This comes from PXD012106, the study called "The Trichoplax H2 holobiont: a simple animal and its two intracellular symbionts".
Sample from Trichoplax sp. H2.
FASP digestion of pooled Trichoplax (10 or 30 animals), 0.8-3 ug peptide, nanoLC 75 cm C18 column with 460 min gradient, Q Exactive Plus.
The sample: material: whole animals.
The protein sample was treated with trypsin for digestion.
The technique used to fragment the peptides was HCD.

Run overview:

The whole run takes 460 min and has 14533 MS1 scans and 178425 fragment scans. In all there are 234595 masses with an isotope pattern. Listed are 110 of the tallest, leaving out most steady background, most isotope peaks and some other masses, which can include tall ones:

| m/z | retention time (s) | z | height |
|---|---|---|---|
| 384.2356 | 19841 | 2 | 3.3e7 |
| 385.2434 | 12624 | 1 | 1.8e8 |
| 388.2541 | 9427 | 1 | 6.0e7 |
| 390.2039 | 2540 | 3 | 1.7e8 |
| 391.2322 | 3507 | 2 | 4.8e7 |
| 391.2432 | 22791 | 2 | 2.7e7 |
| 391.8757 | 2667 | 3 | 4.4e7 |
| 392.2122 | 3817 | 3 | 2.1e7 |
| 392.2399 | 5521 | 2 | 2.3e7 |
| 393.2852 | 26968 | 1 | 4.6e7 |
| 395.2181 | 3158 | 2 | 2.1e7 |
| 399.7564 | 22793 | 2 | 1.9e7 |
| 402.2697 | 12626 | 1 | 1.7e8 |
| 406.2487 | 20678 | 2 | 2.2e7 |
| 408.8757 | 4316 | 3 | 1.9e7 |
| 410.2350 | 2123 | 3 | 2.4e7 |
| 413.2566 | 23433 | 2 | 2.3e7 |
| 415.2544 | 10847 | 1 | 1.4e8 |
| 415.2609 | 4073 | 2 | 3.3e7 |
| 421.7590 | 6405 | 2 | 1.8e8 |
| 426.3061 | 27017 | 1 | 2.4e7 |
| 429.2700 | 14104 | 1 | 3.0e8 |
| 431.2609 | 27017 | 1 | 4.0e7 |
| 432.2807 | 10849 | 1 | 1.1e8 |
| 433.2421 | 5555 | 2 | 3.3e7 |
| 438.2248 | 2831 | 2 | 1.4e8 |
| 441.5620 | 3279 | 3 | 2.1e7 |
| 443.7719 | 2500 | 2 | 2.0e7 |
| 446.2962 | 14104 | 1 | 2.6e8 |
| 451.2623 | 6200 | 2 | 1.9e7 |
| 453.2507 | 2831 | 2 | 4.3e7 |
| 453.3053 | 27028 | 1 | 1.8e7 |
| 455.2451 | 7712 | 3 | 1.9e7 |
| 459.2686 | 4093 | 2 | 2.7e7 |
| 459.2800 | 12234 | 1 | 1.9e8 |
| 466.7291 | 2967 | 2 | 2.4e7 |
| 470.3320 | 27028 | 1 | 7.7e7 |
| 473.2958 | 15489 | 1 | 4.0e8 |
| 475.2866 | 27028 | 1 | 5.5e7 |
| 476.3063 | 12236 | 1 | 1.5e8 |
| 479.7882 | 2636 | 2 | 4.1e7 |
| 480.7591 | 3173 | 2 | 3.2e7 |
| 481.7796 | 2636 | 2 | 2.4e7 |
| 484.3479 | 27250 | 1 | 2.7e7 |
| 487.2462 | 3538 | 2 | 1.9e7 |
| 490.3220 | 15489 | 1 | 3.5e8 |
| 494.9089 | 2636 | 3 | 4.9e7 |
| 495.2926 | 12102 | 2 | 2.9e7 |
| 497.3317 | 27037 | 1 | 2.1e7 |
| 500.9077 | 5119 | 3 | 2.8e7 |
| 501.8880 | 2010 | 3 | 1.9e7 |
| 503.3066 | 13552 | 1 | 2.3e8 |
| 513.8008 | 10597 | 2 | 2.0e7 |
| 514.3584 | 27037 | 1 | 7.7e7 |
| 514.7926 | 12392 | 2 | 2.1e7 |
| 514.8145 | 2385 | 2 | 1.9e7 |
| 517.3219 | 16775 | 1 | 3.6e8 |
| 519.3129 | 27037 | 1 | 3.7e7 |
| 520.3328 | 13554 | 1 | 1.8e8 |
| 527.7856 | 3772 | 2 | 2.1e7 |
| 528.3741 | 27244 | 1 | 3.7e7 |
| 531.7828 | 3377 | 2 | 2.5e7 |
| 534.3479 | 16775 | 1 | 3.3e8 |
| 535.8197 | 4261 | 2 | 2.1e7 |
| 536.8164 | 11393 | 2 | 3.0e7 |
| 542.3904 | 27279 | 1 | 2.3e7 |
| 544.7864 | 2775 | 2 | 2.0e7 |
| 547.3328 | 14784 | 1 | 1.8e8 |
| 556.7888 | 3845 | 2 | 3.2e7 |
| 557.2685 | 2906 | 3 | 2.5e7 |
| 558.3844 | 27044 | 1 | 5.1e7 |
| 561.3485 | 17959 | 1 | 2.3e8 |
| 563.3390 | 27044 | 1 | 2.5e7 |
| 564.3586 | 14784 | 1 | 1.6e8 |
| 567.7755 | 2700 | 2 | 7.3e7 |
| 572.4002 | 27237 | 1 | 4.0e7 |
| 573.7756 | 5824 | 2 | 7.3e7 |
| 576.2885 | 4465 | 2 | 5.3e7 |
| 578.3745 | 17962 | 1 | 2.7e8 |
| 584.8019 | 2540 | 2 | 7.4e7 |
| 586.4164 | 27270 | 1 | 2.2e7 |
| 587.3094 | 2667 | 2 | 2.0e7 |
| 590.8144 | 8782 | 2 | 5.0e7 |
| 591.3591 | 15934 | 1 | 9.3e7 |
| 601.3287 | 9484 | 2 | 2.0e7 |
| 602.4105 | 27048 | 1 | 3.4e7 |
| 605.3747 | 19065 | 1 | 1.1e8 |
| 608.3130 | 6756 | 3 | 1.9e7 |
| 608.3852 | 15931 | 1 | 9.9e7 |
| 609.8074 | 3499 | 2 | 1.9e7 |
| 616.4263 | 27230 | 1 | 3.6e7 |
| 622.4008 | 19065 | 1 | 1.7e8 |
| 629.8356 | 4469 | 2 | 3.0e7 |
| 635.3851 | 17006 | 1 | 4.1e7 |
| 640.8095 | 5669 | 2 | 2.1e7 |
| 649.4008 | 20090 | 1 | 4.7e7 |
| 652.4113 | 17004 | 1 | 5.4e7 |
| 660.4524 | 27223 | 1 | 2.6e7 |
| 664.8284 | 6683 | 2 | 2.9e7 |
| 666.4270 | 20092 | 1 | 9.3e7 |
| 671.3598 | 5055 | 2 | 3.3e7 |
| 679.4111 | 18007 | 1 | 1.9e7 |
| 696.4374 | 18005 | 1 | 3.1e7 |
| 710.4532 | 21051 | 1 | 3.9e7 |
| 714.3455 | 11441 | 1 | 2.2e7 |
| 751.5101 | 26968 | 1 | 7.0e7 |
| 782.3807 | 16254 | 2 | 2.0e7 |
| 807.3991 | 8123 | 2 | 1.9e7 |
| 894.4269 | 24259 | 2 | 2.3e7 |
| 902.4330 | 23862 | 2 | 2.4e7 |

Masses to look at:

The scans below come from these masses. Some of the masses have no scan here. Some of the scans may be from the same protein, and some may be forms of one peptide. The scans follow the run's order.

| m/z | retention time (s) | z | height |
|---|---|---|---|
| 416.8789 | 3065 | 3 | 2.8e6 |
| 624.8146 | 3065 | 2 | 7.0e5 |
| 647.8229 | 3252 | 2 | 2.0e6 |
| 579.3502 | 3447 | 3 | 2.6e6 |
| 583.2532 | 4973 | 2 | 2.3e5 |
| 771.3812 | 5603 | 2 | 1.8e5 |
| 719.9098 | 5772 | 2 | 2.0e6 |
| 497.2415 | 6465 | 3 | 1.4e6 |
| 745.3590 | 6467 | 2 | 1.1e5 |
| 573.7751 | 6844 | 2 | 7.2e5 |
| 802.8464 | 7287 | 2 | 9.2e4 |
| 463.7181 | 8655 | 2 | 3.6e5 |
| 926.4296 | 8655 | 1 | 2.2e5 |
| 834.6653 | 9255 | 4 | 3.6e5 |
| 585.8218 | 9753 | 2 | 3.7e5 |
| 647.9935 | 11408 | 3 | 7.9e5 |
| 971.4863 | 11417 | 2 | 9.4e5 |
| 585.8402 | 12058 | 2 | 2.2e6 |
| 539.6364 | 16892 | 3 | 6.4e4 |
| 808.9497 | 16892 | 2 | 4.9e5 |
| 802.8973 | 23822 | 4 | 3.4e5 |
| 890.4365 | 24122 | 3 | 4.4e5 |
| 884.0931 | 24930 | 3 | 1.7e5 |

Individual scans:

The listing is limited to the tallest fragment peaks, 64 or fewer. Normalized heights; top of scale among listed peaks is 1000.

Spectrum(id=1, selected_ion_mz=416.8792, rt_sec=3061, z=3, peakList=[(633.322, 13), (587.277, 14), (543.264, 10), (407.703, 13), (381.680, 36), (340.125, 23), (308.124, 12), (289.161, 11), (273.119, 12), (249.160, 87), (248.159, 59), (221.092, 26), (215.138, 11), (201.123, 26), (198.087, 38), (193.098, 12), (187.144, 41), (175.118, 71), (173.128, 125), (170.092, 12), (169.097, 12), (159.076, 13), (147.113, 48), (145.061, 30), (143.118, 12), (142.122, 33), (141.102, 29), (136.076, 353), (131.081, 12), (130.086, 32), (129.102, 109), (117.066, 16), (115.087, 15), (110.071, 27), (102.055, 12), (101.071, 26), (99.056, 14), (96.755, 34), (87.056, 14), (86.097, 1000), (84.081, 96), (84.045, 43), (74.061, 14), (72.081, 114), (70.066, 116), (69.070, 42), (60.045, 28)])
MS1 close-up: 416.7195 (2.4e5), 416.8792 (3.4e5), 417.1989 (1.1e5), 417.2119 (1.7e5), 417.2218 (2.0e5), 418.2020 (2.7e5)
Fragment matches:
- y1, 147.113
- y1^2+, 74.061
- y2, 248.159
- y5, 587.277
- y1-H2O, 129.102
- y1-NH3, 130.086
- a2, 249.160
- internal GS-CO, 117.066
- internal SA-CO, 131.081
- internal GS, 145.061
- internal SA, 159.076
- internal IS-CO, 173.128
- internal YG-CO, 193.098
- internal IS, 201.123
- internal YG, 221.092
- internal GSAG, 273.119
- internal YGS, 308.124
- internal SHD, 340.125
- immonium S, 60.045
- immonium K-NH3, 84.081
- immonium L/I, 86.097
- immonium H, 110.071
- immonium Y, 136.076
Best match: IYGSAGISHDTK
Conf.: 0.90

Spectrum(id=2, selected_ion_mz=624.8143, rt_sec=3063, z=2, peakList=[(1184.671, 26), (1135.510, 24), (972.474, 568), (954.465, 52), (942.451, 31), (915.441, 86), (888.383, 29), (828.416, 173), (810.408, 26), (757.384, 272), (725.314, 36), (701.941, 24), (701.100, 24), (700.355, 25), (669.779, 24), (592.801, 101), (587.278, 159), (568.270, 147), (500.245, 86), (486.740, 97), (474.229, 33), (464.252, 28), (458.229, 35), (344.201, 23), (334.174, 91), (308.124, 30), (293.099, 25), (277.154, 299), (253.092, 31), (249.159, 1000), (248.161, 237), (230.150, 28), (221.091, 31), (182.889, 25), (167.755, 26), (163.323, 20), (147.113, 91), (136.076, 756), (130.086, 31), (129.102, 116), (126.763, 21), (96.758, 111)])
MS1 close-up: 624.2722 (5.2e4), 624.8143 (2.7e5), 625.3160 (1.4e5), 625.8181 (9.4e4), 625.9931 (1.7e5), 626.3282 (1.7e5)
Same neutral mass as scan 1, at another charge and at about the same time. Shared peaks include that scan's y1, y2 and y5.
Fragment matches:
- y1, 147.113
- y2, 248.161
- y4, 500.245
- y5, 587.278
- y6, 700.355
- y7, 757.384
- y8, 828.416
- y9, 915.441
- y9^2+, 458.229
- y10, 972.474
- y10^2+, 486.740
- y11^2+, 568.270
- b2, 277.154
- b3, 334.174
- y1-H2O, 129.102
- y1-NH3, 130.086
- y2-H2O, 230.150
- y8-H2O, 810.408
- y10-H2O, 954.465
- b5-H2O, 474.229
- a2, 249.159
- internal YG, 221.091
- internal HD, 253.092
- internal YGS, 308.124
- immonium Y, 136.076
Best match: IYGSAGISHDTK
Conf.: 0.99

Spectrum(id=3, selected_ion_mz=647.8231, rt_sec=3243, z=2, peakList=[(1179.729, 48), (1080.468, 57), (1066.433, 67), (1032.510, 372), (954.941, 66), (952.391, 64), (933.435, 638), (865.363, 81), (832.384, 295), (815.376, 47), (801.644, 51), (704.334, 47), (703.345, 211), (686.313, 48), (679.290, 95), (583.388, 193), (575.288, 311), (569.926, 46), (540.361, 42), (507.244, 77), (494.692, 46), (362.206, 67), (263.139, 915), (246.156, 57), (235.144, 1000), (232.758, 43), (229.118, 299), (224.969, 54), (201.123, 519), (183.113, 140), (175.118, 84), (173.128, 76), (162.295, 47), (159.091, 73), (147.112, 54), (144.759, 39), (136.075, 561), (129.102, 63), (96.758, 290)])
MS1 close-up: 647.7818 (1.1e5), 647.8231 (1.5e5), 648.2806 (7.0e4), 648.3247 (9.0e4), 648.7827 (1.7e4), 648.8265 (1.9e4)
Fragment matches:
- y1, 175.118
- y2, 246.156
- y6, 575.288
- y7, 703.345
- y8, 832.384
- y9, 933.435
- y10, 1032.510
- b2, 263.139
- b3, 362.206
- y7-NH3, 686.313
- a2, 235.144
- internal VT-CO, 173.128
- internal VT-H2O, 183.113
- internal VT, 201.123
- immonium Y, 136.075
Best match: YVVTEQGGSQAR
Conf.: 0.99

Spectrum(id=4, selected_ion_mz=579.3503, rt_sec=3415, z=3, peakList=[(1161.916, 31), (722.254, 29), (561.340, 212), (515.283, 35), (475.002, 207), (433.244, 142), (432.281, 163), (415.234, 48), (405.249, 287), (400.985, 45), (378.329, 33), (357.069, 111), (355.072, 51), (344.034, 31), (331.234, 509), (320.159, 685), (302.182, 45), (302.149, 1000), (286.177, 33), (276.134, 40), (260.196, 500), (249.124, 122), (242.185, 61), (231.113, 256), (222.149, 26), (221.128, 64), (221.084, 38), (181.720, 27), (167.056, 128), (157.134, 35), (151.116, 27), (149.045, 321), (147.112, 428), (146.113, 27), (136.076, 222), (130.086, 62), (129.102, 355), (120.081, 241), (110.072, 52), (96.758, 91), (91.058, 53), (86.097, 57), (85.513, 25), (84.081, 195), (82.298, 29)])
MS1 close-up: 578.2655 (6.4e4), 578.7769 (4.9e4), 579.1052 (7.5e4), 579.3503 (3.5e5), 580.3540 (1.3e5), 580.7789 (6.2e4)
Fragment matches:
- y1, 147.112
- y2, 260.196
- y3, 331.234
- y4, 432.281
- y1-H2O, 129.102
- y1-NH3, 130.086
- y2-H2O, 242.185
- internal TAI, 286.177
- internal FAT-H2O, 302.149
- internal FAT, 320.159
- immonium K-NH3, 84.081
- immonium L/I, 86.097
- immonium F, 120.081
- immonium Y, 136.076
Best match: AAIYLAIVAFATVTAIK
Conf.: 0.50

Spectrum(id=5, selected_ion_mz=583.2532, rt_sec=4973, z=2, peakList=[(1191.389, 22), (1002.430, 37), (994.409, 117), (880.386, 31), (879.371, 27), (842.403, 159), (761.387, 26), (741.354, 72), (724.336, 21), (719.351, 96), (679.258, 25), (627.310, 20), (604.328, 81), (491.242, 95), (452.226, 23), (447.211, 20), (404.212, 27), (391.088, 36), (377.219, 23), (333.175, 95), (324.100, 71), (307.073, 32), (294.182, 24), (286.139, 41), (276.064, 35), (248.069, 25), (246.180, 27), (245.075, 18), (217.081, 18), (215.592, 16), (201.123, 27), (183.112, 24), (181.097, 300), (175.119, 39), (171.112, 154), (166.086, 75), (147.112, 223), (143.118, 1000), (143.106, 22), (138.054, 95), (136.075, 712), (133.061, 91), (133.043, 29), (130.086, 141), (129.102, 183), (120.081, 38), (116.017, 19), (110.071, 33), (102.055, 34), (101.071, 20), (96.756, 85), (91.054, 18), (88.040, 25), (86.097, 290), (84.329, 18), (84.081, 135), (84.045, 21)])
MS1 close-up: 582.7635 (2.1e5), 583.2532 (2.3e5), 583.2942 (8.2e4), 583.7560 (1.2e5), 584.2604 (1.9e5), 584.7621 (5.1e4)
Fragment matches:
- y1, 147.112
- y2, 246.180
- y3, 377.219
- y5, 627.310
- y6, 741.354
- y7, 842.403
- y8, 1002.430
- b2, 324.100
- y1-H2O, 129.102
- y1-NH3, 130.086
- y6-NH3, 724.336
- immonium K-NH3, 84.081
- immonium C(cam), 133.043
- immonium Y, 136.075
Best match: YC[Carbamidomethyl]TNSYMVK
Conf.: 0.99
Likely interfering peptide: GIDC[Carbamidomethyl]DISAGEK, charge 2, m/z 582.76; its peaks: b2 171.112, b3 286.139, y3 333.175, y4 404.212, y5 491.242, y6 604.328, y7 719.351, y9 994.409

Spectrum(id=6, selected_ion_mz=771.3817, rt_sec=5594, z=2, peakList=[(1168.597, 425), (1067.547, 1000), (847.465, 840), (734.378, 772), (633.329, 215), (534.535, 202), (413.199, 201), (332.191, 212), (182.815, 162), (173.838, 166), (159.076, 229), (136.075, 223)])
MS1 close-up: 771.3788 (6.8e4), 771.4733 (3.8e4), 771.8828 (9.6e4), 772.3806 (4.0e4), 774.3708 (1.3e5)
Fragment matches:
- y6, 633.329
- y7, 734.378
- y8, 847.465
- y10, 1067.547
- y11, 1168.597
- b2, 159.076
- immonium Y, 136.075
Best match: TGSQTGYLTATANTR
Conf.: 0.90

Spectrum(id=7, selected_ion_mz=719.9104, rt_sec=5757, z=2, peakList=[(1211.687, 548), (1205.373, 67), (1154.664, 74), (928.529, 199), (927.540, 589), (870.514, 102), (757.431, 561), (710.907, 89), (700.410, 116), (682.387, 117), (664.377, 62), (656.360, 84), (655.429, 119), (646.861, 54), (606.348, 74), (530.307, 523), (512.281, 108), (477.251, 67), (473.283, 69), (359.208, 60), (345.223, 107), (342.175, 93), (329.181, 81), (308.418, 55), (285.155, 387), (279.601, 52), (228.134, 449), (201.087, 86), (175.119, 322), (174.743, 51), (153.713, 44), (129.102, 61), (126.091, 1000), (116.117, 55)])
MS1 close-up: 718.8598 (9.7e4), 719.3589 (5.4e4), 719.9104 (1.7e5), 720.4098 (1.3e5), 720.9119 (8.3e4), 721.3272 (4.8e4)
Fragment matches: nothing assigned
Best match: no peptide assigned

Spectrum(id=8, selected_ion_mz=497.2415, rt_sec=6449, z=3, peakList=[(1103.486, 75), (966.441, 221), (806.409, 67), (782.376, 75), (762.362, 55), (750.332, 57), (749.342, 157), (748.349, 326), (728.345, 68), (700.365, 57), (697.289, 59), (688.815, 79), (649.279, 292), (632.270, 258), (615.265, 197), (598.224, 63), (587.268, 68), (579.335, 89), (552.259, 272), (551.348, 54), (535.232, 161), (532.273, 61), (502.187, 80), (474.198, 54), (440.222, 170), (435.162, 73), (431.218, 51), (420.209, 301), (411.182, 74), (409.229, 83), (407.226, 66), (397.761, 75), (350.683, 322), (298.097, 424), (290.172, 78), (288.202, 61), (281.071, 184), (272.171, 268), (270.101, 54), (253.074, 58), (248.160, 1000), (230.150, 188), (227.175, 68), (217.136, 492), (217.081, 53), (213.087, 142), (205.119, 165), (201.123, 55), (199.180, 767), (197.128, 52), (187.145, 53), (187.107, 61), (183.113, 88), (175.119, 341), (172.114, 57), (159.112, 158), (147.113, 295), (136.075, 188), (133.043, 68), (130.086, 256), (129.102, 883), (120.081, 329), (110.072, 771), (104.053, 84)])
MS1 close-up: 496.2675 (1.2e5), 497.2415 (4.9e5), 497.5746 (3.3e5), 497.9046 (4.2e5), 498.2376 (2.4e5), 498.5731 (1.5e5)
Fragment matches:
- y1, 147.113
- y2, 248.160
- y4, 420.209
- y5, 535.232
- y6, 649.279
- y7, 762.362
- y9, 966.441
- y10^2+, 552.259
- y11^2+, 632.270
- y12^2+, 688.815
- b2, 227.175
- b6, 728.345
- y1-H2O, 129.102
- y1-NH3, 130.086
- y2-H2O, 230.150
- a2, 199.180
- internal DT, 217.081
- internal C[Carbamidomethyl]H-CO, 270.101
- internal C[Carbamidomethyl]H, 298.097
- internal IC[Carbamidomethyl]H, 411.182
- internal C[Carbamidomethyl]HGF, 502.187
- immonium H, 110.072
- immonium F, 120.081
- immonium C(cam), 133.043
Best match: IIC[Carbamidomethyl]HGFLNDGDTK
Conf.: 0.99

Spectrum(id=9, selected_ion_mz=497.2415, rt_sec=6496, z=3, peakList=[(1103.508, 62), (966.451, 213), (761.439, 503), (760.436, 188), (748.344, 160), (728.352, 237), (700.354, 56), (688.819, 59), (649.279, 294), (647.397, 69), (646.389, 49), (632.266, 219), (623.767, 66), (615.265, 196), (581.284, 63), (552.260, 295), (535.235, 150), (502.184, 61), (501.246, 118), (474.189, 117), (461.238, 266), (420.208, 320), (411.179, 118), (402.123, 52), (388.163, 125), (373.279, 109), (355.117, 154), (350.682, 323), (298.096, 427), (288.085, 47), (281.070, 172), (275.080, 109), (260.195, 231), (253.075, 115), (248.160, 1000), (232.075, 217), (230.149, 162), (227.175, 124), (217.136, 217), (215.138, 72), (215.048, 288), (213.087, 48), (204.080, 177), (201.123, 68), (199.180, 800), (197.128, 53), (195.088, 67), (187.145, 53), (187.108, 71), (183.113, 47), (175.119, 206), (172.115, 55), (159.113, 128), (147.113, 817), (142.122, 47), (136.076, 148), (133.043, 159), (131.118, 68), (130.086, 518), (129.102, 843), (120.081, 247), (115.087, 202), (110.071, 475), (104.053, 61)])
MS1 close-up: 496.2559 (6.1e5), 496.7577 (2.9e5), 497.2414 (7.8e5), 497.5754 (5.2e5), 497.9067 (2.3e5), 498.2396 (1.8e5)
Same precursor as scan 8. The peaks in common include that scan's y1, y2, y4, y5, y6, y9, y10^2+ and y12^2+.
Fragment matches:
- y1, 147.113
- y2, 248.160
- y4, 420.208
- y5, 535.235
- y6, 649.279
- y9, 966.451
- y10, 1103.508
- y10^2+, 552.260
- y12^2+, 688.819
- b2, 227.175
- b5, 581.284
- b6, 728.352
- y1-H2O, 129.102
- y1-NH3, 130.086
- y2-H2O, 230.149
- a2, 199.180
- a6, 700.354
- internal HG, 195.088
- internal DGD, 288.085
- internal C[Carbamidomethyl]H, 298.096
- internal C[Carbamidomethyl]HG, 355.117
- internal NDGD, 402.123
- internal IC[Carbamidomethyl]H, 411.179
- internal C[Carbamidomethyl]HGF, 502.184
- immonium H, 110.071
- immonium F, 120.081
- immonium C(cam), 133.043
Best match: IIC[Carbamidomethyl]HGFLNDGDTK
Conf.: 0.99

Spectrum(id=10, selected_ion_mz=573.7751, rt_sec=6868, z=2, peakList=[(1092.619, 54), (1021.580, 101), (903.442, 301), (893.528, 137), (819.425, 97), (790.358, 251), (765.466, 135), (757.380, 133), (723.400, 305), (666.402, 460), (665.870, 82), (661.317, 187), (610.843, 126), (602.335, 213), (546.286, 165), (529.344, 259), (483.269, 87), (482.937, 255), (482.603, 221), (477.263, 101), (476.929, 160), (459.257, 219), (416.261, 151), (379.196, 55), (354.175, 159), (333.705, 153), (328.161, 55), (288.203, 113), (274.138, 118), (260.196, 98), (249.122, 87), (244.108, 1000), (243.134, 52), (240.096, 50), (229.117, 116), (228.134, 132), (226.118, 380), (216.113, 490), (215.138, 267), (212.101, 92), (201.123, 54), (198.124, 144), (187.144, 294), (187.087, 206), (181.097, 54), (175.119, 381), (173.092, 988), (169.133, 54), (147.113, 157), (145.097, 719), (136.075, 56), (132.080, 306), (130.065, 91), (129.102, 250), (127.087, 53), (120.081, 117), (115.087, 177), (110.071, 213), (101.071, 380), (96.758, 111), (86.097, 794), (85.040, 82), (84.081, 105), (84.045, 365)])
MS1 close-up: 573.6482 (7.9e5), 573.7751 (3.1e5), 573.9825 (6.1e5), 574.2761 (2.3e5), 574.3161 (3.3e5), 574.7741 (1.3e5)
Fragment matches:
- y1, 147.113
- y4, 459.257
- y5, 546.286
- y6, 661.317
- y7, 790.358
- y8, 903.442
- b2, 244.108
- y1-H2O, 129.102
- a2, 216.113
- immonium E-H2O, 84.045
- immonium K-NH3, 84.081
- immonium L/I, 86.097
Best match: GWLEDSPNTK
Conf.: 0.99
Likely interfering peptide: TATPQQAQQVHLQLR, charge 3, m/z 573.65; its peaks: b2 173.092, y1 175.119, b3 274.138, y2 288.203, y3 416.261, y4 529.344, y5 666.402, y7 893.528

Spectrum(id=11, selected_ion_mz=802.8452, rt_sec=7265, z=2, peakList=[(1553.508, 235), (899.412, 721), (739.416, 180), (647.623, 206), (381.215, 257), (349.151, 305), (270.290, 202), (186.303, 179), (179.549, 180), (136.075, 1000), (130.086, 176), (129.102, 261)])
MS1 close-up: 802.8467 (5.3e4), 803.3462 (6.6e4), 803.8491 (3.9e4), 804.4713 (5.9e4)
Fragment matches:
- y3, 381.215
- y7, 899.412
- b3, 349.151
- y1-H2O, 129.102
- y1-NH3, 130.086
- immonium Y, 136.075
Best match: QGYQDNPEYESFK
Conf.: 0.90

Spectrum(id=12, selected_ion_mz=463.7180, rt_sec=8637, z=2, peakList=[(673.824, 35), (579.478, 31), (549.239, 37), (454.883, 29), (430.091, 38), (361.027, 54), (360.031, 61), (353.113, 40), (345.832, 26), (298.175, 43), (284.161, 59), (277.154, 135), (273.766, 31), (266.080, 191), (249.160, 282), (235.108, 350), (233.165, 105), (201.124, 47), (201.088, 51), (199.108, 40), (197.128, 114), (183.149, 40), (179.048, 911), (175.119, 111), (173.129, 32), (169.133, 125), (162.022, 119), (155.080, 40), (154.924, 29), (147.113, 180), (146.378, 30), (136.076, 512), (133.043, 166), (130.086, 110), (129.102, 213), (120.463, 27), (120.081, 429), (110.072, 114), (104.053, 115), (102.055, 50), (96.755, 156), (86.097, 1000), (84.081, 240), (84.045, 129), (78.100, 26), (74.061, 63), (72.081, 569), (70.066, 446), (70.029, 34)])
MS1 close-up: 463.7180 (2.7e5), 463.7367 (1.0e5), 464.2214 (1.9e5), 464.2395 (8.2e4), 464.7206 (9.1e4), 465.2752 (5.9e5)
Fragment matches:
- y1, 179.048
- y2, 266.080
- y3, 353.113
- y5, 549.239
- b2, 277.154
- a2, 249.160
- internal PV-CO, 169.133
- internal PV, 197.128
- internal TP, 199.108
- internal PVS, 284.161
- internal TPV, 298.175
- immonium P, 70.066
- immonium V, 72.081
- immonium T, 74.061
- immonium L/I, 86.097
- immonium C(cam), 133.043
- immonium Y, 136.076
Best match: YLTPVSSC[Carbamidomethyl]
Conf.: 0.98

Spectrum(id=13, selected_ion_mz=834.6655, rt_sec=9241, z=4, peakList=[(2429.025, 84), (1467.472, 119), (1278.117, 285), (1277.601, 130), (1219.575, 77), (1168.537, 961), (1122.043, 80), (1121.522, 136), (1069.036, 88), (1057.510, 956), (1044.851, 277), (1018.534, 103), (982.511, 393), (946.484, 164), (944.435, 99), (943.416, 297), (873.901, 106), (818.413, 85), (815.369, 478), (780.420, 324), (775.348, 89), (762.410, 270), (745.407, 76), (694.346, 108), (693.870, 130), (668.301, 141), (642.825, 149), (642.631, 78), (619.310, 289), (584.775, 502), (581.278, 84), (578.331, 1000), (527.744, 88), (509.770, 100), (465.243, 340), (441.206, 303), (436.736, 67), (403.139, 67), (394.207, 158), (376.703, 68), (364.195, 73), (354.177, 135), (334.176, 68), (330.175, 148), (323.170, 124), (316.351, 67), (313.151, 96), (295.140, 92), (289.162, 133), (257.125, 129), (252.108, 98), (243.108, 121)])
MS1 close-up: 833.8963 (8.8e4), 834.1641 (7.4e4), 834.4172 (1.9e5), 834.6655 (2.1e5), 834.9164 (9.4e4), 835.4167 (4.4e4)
Fragment matches:
- y2, 289.162
- y4, 581.278
- y5, 668.301
- y6, 815.369
- y7, 943.416
- y9, 1168.537
- y9^2+, 584.775
- y14^2+, 873.901
- y17^2+, 1057.510
- y18^2+, 1121.522
- y21^2+, 1277.601
- b8, 780.420
- b8-H2O, 762.410
- b10-H2O, 946.484
- internal QQ, 257.125
- internal PSQ-H2O, 295.140
- internal PSQ, 313.151
- internal PPQ, 323.170
- internal QQP, 354.177
- internal PPQA, 394.207
- internal PSQQ, 441.206
- internal PPQAA, 465.243
- internal PPQAAI, 578.331
Best match: TTPPQAAIPSQQPNRPPQQQPQQFSYENR as its M+2 isotope
Conf.: 0.90

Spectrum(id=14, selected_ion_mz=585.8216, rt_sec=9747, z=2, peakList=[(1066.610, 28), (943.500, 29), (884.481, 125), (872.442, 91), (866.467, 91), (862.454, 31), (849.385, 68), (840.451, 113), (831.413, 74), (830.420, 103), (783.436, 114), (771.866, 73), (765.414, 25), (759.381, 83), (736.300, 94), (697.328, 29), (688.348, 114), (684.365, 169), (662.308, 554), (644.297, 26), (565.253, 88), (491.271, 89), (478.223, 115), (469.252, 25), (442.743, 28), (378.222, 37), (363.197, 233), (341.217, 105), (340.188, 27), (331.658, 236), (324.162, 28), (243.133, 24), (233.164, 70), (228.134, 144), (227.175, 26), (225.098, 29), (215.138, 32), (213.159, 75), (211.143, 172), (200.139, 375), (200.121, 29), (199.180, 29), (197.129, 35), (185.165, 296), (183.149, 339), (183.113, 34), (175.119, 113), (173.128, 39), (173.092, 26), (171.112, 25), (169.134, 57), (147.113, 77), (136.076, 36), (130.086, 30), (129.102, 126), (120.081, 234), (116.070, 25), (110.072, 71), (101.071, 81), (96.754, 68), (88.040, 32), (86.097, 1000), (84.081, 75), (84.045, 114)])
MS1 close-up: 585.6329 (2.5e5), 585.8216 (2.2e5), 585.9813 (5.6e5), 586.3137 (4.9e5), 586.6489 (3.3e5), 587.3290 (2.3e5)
Fragment matches:
- y1, 147.113
- y4, 478.223
- y6, 688.348
- y7, 759.381
- y8, 830.420
- y9, 943.500
- b2, 228.134
- b3, 341.217
- y1-H2O, 129.102
- y1-NH3, 130.086
- a2, 200.139
- internal PIE, 340.188
- immonium E-H2O, 84.045
- immonium K-NH3, 84.081
- immonium L/I, 86.097
- immonium D, 88.040
Best match: NLLAAPIEDSK
Conf.: 0.99
Likely interfering peptide: IGRIEDVTPIPSDSTR, charge 3, m/z 585.98; its peaks: b2 171.112, y1 175.119, y3 363.197, y5 565.253, y6 662.308, b6 684.365, b7 783.436, y8 872.442, b8 884.481

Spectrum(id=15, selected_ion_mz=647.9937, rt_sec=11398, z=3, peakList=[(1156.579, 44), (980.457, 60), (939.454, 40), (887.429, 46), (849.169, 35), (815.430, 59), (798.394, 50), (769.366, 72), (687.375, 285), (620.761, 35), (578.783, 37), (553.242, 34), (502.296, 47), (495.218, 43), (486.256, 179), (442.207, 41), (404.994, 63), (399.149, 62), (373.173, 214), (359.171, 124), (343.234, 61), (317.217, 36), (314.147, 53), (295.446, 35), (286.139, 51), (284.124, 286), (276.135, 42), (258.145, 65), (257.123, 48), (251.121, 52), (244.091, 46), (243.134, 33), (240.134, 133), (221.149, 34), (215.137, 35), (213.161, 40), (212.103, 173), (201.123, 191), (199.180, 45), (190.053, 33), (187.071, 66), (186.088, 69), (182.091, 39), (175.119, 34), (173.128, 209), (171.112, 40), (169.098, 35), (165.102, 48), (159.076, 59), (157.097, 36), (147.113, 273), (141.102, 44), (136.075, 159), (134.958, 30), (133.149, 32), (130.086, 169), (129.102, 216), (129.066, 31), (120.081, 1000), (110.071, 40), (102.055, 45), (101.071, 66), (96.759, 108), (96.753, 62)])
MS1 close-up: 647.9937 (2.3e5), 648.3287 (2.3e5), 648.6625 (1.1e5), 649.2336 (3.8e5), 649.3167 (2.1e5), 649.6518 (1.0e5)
Fragment matches:
- y1, 147.113
- y3, 317.217
- y5, 502.296
- y7, 687.375
- y8, 815.430
- b2, 201.123
- b3, 258.145
- b5, 486.256
- b8, 769.366
- b10, 980.457
- y1-H2O, 129.102
- y1-NH3, 130.086
- y11-NH3, 1156.579
- y11-NH3^2+, 578.783
- b3-H2O, 240.134
- a2, 173.128
- internal PA-CO, 141.102
- internal AD-CO, 159.076
- internal PA, 169.098
- internal GL, 171.112
- internal QG, 186.088
- internal AD, 187.071
- internal PN, 212.103
- internal GQA, 257.123
- internal FQ, 276.135
- internal DPA, 284.124
- internal GLD, 286.139
- internal QGQ, 314.147
- internal PNF, 359.171
- internal SGLD, 373.173
- internal DPAD, 399.149
- internal PADPN, 495.218
- immonium Q, 101.071
- immonium F, 120.081
Best match: ISGLDPADPNFQGQANAVK
Conf.: 0.99

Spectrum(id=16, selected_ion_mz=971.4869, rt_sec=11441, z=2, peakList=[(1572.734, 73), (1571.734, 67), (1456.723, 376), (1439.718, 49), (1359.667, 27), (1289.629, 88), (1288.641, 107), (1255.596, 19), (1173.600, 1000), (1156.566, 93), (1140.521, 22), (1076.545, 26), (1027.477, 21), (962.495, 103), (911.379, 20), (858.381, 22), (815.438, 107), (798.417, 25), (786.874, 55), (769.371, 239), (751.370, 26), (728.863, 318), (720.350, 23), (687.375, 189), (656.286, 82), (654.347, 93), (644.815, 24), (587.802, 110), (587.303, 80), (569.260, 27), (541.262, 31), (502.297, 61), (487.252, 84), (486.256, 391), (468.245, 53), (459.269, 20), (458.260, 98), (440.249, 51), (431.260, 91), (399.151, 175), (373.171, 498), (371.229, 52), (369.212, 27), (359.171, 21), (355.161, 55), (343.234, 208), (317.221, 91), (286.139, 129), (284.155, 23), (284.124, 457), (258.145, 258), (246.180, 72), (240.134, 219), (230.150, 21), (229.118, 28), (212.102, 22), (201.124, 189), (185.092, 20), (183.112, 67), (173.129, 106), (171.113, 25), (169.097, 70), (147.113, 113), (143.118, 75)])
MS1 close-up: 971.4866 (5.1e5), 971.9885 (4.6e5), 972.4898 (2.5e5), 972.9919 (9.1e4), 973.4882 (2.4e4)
The same neutral mass as scan 15, in a different charge state. The peaks in common include that scan's b3, b5, b8, y1, y3, y5, y7 and y8.
Fragment matches:
- y1, 147.113
- y2, 246.180
- y3, 317.221
- y4, 431.260
- y5, 502.297
- y7, 687.375
- y8, 815.438
- y9, 962.495
- y10, 1076.545
- y11, 1173.600
- y11^2+, 587.303
- y12, 1288.641
- y12^2+, 644.815
- y13, 1359.667
- y14, 1456.723
- y14^2+, 728.863
- y15, 1571.734
- b2, 201.124
- b3, 258.145
- b4, 371.229
- b5, 486.256
- b7, 654.347
- b8, 769.371
- b12, 1255.596
- y8-NH3, 798.417
- y11-NH3, 1156.566
- y14-NH3^2+, 720.350
- b2-H2O, 183.112
- b3-H2O, 240.134
- b5-H2O, 468.245
- b8-H2O, 751.370
- a2, 173.129
- a3, 230.150
- a4, 343.234
- a5, 458.260
- internal GL-CO, 143.118
- internal PA, 169.097
- internal GL, 171.113
- internal PN, 212.102
- internal LD, 229.118
- internal DPA, 284.124
- internal GLD, 286.139
- internal PNF, 359.171
- internal SGLD, 373.171
- internal DPAD, 399.151
- y11^2+ isotope, 587.802
- y15 isotope, 1572.734
Best match: ISGLDPADPNFQGQANAVK
Conf.: 0.99

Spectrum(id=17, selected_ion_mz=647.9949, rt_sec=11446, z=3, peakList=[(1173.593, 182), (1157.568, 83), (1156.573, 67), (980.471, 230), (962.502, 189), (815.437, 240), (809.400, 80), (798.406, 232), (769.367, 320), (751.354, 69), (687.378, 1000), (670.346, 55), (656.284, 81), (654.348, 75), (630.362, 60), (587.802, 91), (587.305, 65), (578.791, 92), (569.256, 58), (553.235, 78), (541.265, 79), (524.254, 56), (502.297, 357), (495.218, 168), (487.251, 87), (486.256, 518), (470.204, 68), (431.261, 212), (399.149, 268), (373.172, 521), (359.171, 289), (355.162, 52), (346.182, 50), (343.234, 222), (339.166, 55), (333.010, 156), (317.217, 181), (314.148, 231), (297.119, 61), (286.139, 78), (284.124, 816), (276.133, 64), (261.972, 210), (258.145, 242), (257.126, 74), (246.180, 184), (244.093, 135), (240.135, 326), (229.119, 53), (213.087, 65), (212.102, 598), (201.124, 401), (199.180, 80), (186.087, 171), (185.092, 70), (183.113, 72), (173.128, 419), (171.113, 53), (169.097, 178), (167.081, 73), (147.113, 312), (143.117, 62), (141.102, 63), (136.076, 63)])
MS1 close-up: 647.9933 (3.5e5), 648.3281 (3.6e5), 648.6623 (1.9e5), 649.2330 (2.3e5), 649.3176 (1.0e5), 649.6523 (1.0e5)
The same precursor as scan 15. The peaks in common include scan 15's b5, b8, b10, y1, y3, y5, y7 and y8.
Fragment matches:
- y1, 147.113
- y2, 246.180
- y3, 317.217
- y4, 431.261
- y5, 502.297
- y6, 630.362
- y7, 687.378
- y8, 815.437
- y9, 962.502
- y11, 1173.593
- y11^2+, 587.305
- b2, 201.124
- b3, 258.145
- b5, 486.256
- b7, 654.348
- b8, 769.367
- b10, 980.471
- y7-NH3, 670.346
- y8-NH3, 798.406
- y11-NH3, 1156.573
- y11-NH3^2+, 578.791
- b2-H2O, 183.113
- b3-H2O, 240.135
- b8-H2O, 751.354
- a2, 173.128
- internal PA-CO, 141.102
- internal GL-CO, 143.117
- internal PA, 169.097
- internal GL, 171.113
- internal DP-CO, 185.092
- internal QG, 186.087
- internal PN, 212.102
- internal DP, 213.087
- internal LD, 229.119
- internal GQA, 257.126
- internal FQ, 276.133
- internal DPA, 284.124
- internal GLD, 286.139
- internal QGQ, 314.148
- internal PNF, 359.171
- internal SGLD, 373.172
- internal DPAD, 399.149
- internal PADPN, 495.218
- y11^2+ isotope, 587.802
- y11-NH3 isotope, 1157.568
Best match: ISGLDPADPNFQGQANAVK
Conf.: 0.99

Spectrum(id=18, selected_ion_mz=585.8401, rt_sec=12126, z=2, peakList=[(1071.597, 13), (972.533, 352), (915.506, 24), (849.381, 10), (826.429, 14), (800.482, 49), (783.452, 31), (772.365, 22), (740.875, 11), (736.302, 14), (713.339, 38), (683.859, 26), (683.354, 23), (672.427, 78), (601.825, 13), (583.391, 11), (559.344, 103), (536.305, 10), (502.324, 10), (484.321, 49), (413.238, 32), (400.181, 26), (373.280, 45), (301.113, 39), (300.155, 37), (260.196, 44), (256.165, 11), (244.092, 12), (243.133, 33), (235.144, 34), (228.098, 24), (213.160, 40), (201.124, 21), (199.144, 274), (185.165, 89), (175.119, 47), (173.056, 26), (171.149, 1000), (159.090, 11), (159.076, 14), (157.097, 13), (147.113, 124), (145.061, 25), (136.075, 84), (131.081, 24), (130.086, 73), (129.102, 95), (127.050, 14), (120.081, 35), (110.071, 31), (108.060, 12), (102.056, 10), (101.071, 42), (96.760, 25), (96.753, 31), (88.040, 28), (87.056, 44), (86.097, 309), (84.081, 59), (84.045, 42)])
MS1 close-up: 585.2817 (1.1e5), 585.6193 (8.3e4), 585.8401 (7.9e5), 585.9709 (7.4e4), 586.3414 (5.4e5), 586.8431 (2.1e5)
Fragment matches:
- y1, 147.113
- y2, 260.196
- y3, 373.280
- y4, 502.324
- y5, 559.344
- y6, 672.427
- y7, 800.482
- y8, 915.506
- y9, 972.533
- y10, 1071.597
- y10^2+, 536.305
- b2, 199.144
- b3, 256.165
- y1-H2O, 129.102
- y1-NH3, 130.086
- y7-NH3, 783.452
- a2, 171.149
- internal GD-CO, 145.061
- internal VG, 157.097
- internal GD, 173.056
- internal EL, 243.133
- internal DQ, 244.092
- internal IGE, 300.155
- internal GDQ, 301.113
- internal VGDQ, 400.181
- internal IGEL, 413.238
- immonium E-H2O, 84.045
- immonium K-NH3, 84.081
- immonium L/I, 86.097
- immonium D, 88.040
- immonium Q, 101.071
- immonium E, 102.056
Best match: VVGDQIGELIK
Conf.: 0.99

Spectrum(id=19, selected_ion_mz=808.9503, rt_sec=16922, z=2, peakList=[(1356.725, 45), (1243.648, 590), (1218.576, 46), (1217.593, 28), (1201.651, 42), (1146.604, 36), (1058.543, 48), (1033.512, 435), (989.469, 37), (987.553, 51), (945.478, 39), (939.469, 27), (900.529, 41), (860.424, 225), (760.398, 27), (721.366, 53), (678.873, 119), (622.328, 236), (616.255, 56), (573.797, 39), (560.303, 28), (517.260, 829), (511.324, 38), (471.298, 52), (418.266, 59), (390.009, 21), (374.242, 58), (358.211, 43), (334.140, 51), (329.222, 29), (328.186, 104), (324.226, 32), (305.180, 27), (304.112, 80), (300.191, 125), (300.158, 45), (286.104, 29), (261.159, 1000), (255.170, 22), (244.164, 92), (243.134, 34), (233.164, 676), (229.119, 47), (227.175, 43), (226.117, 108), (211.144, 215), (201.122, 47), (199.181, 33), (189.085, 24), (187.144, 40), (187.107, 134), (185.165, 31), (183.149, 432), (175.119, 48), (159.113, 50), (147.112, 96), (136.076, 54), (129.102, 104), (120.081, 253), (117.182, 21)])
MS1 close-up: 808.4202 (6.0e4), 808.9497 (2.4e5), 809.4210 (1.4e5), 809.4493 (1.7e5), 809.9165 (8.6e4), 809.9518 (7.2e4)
Fragment matches:
- y1, 147.112
- y3, 305.180
- y4, 418.266
- y7, 721.366
- y10, 1033.512
- y10^2+, 517.260
- y11, 1146.604
- y11^2+, 573.797
- y12, 1243.648
- y12^2+, 622.328
- y13, 1356.725
- y13^2+, 678.873
- b2, 261.159
- b3, 374.242
- b4, 471.298
- y1-H2O, 129.102
- a2, 233.164
- internal IP-CO, 183.149
- internal ST, 189.085
- internal LI-CO, 199.181
- internal DI-CO, 201.122
- internal IP, 211.144
- internal PQ, 226.117
- internal LI, 227.175
- internal DI, 229.119
- internal STD-H2O, 286.104
- internal STD, 304.112
- internal LIP, 324.226
- internal PQSSTD, 616.255
- immonium F, 120.081
Best match: FLIPLPQSSTDIGTK
Conf.: 0.99

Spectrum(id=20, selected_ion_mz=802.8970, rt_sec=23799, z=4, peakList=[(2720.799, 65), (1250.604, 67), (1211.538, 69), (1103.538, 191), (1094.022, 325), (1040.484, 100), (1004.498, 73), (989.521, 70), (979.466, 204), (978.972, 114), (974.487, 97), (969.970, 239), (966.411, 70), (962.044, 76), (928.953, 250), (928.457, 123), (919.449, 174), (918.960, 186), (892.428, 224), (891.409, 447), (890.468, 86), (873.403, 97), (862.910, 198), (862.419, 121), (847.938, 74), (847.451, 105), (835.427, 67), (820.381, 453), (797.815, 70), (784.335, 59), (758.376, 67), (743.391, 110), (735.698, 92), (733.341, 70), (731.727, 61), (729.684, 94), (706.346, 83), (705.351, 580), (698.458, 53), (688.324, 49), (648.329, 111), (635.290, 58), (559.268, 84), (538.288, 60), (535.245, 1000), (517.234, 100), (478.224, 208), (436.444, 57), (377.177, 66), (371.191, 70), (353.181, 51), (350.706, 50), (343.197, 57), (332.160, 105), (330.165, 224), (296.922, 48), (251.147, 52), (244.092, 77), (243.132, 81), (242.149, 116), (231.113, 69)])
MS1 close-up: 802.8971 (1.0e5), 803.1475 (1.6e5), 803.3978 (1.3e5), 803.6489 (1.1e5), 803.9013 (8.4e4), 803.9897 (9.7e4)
Fragment matches:
- y3, 377.177
- y4, 478.224
- y5, 535.245
- y6, 648.329
- y7, 705.351
- y7^2+, 353.181
- y8, 820.381
- y9, 891.409
- y10, 1004.498
- b5, 559.268
- b7, 743.391
- b8, 890.468
- b9, 989.521
- b15^2+, 835.427
- b17^2+, 928.457
- b18^2+, 978.972
- b20^3+, 735.698
- y5-H2O, 517.234
- y7-NH3, 688.324
- y9-H2O, 873.403
- b16-NH3^2+, 862.419
- b17-H2O^2+, 919.449
- b18-H2O^2+, 969.970
- b20-H2O^2+, 1094.022
- internal ADG, 244.092
- b17^2+ isotope, 928.953
- b18^2+ isotope, 979.466
Best match: LDKSDALFVDVIHTDADTFTLADGLGTSDR
Conf.: 0.99

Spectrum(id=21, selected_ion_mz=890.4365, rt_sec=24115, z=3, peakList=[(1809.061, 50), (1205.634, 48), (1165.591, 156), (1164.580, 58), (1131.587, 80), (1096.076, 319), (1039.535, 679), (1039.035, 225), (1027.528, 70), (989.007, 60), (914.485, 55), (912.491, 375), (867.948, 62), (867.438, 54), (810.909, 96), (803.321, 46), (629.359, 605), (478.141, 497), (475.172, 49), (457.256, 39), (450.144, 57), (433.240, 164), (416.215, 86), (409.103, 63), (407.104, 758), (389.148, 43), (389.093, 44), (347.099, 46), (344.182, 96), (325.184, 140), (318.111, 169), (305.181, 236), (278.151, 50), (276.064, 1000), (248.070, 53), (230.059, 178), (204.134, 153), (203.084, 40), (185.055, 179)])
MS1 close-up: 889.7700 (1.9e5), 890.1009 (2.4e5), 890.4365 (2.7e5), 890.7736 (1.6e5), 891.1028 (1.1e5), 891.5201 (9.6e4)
Fragment matches:
- y2, 204.134
- y3, 305.181
- y4, 433.240
- y6, 629.359
- y8, 912.491
- y10, 1164.580
- y14^2+, 810.909
- y18^2+, 1039.035
- b2, 276.064
- b3, 407.104
- b4, 478.141
- y4-NH3, 416.215
- b3-H2O, 389.093
- a2, 248.070
- a4, 450.144
- internal MA, 203.084
- internal DMA, 318.111
- internal PVQ, 325.184
- internal ITE, 344.182
- y18^2+ isotope, 1039.535
- y10 isotope, 1165.591
Best match: C[Carbamidomethyl]DMAITELLSQLQHDPWPVQTGK as its M+2 isotope
Conf.: 0.90

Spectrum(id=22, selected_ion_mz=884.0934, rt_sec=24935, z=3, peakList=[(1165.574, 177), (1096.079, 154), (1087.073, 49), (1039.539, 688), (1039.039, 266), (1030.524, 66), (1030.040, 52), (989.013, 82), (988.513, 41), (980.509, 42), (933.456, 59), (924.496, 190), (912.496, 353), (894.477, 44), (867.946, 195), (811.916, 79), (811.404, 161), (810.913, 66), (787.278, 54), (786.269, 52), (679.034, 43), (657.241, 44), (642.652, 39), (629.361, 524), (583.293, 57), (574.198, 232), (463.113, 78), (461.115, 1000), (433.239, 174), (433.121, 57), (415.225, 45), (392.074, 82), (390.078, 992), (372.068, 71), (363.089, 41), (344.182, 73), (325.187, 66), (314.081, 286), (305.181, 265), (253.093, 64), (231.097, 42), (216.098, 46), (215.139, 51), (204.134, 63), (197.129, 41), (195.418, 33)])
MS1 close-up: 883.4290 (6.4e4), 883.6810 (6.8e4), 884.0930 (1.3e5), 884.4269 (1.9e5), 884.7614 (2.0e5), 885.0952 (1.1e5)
Fragment matches:
- y2, 204.134
- y3, 305.181
- y4, 433.239
- y6, 629.361
- y8, 912.496
- y14^2+, 810.913
- y17^2+, 988.513
- y18^2+, 1039.039
- b3, 390.078
- b4, 461.115
- b5, 574.198
- y4-H2O, 415.225
- y8-H2O, 894.477
- y18-H2O^2+, 1030.040
- y18-NH3^2+, 1030.524
- y19-NH3^2+, 1087.073
- b3-H2O, 372.068
- b6-H2O, 657.241
- b7-H2O, 786.269
- a4, 433.121
- internal PV, 197.129
- internal IT, 215.139
- internal SQ, 216.098
- internal TE, 231.097
- internal HD, 253.093
- internal PVQ, 325.187
- internal ITE, 344.182
- y17^2+ isotope, 989.013
Best match: C[Pyro-carbamidomethyl]DMAITELLSQLQHDPWPVQTGK
Conf.: 0.35

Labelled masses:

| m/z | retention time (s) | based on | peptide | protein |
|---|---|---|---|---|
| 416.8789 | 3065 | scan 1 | IYGSAGISHDTK | PLAT domain-containing protein (B3S1S4) |
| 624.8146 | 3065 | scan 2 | IYGSAGISHDTK | PLAT domain-containing protein (B3S1S4) |
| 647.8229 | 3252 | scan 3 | YVVTEQGGSQAR | Protein transport protein SEC23 (B3SCN7) |
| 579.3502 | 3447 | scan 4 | AAIYLAIVAFATVTAIK (only a guess) | PLAT domain-containing protein (B3S1S4), if the peptide is right |
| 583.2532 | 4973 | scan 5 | YC[Carbamidomethyl]TNSYMVK | PLAT domain-containing protein (B3S1S4) |
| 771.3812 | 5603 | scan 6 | TGSQTGYLTATANTR | PLAT domain-containing protein (B3S1S4) |
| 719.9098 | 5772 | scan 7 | unlabelled | - |
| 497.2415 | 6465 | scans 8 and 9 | IIC[Carbamidomethyl]HGFLNDGDTK | PLAT domain-containing protein (B3S1S4) |
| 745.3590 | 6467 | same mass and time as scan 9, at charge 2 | IIC[Carbamidomethyl]HGFLNDGDTK | PLAT domain-containing protein (B3S1S4) |
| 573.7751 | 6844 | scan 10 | GWLEDSPNTK | PLAT domain-containing protein (B3S1S4) |
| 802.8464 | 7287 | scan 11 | QGYQDNPEYESFK | Protein transport protein SEC23 (B3SCN7) |
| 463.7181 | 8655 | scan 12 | YLTPVSSC[Carbamidomethyl] | PLAT domain-containing protein (B3S1S4) |
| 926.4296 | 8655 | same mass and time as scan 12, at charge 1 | YLTPVSSC[Carbamidomethyl] | PLAT domain-containing protein (B3S1S4) |
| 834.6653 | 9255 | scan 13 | TTPPQAAIPSQQPNRPPQQQPQQFSYENR as its M+2 isotope | Protein transport protein SEC23 (B3SCN7) |
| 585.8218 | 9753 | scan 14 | NLLAAPIEDSK | Protein transport protein SEC23 (B3SCN7) |
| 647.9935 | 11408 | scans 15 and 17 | ISGLDPADPNFQGQANAVK | PLAT domain-containing protein (B3S1S4) |
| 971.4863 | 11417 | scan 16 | ISGLDPADPNFQGQANAVK | PLAT domain-containing protein (B3S1S4) |
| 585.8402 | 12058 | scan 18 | VVGDQIGELIK | PLAT domain-containing protein (B3S1S4) |
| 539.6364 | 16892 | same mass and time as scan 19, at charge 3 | FLIPLPQSSTDIGTK | PLAT domain-containing protein (B3S1S4) |
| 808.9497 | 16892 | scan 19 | FLIPLPQSSTDIGTK | PLAT domain-containing protein (B3S1S4) |
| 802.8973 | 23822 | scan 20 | LDKSDALFVDVIHTDADTFTLADGLGTSDR | PLAT domain-containing protein (B3S1S4) |
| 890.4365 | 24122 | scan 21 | C[Carbamidomethyl]DMAITELLSQLQHDPWPVQTGK as its M+2 isotope | Protein transport protein SEC23 (B3SCN7) |
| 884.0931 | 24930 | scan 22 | C[Pyro-carbamidomethyl]DMAITELLSQLQHDPWPVQTGK (only a guess) | Protein transport protein SEC23 (B3SCN7), if the peptide is right |

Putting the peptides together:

- Scans 1, 2, 5, 6, 8, 9, 10, 12, 15, 16, 17, 18, 19 and 20: 10 peptides of PLAT domain-containing protein (TRIADDRAFT_64060, B3S1S4, Trichoplax adhaerens). These scans cover residues 47-61, 96-108, 137-162, 196-244, 359-367, 386-397 and 458-475 of its 475 residues. Scan 4 may belong here too.
- Scans 3, 11, 13, 14 and 21: 5 peptides of Protein transport protein SEC23 (TRIADDRAFT_51161, B3SCN7, Trichoplax adhaerens). These scans cover residues 215-243, 251-273, 685-708 and 720-731 of its 780 residues. Scan 22 may belong here too.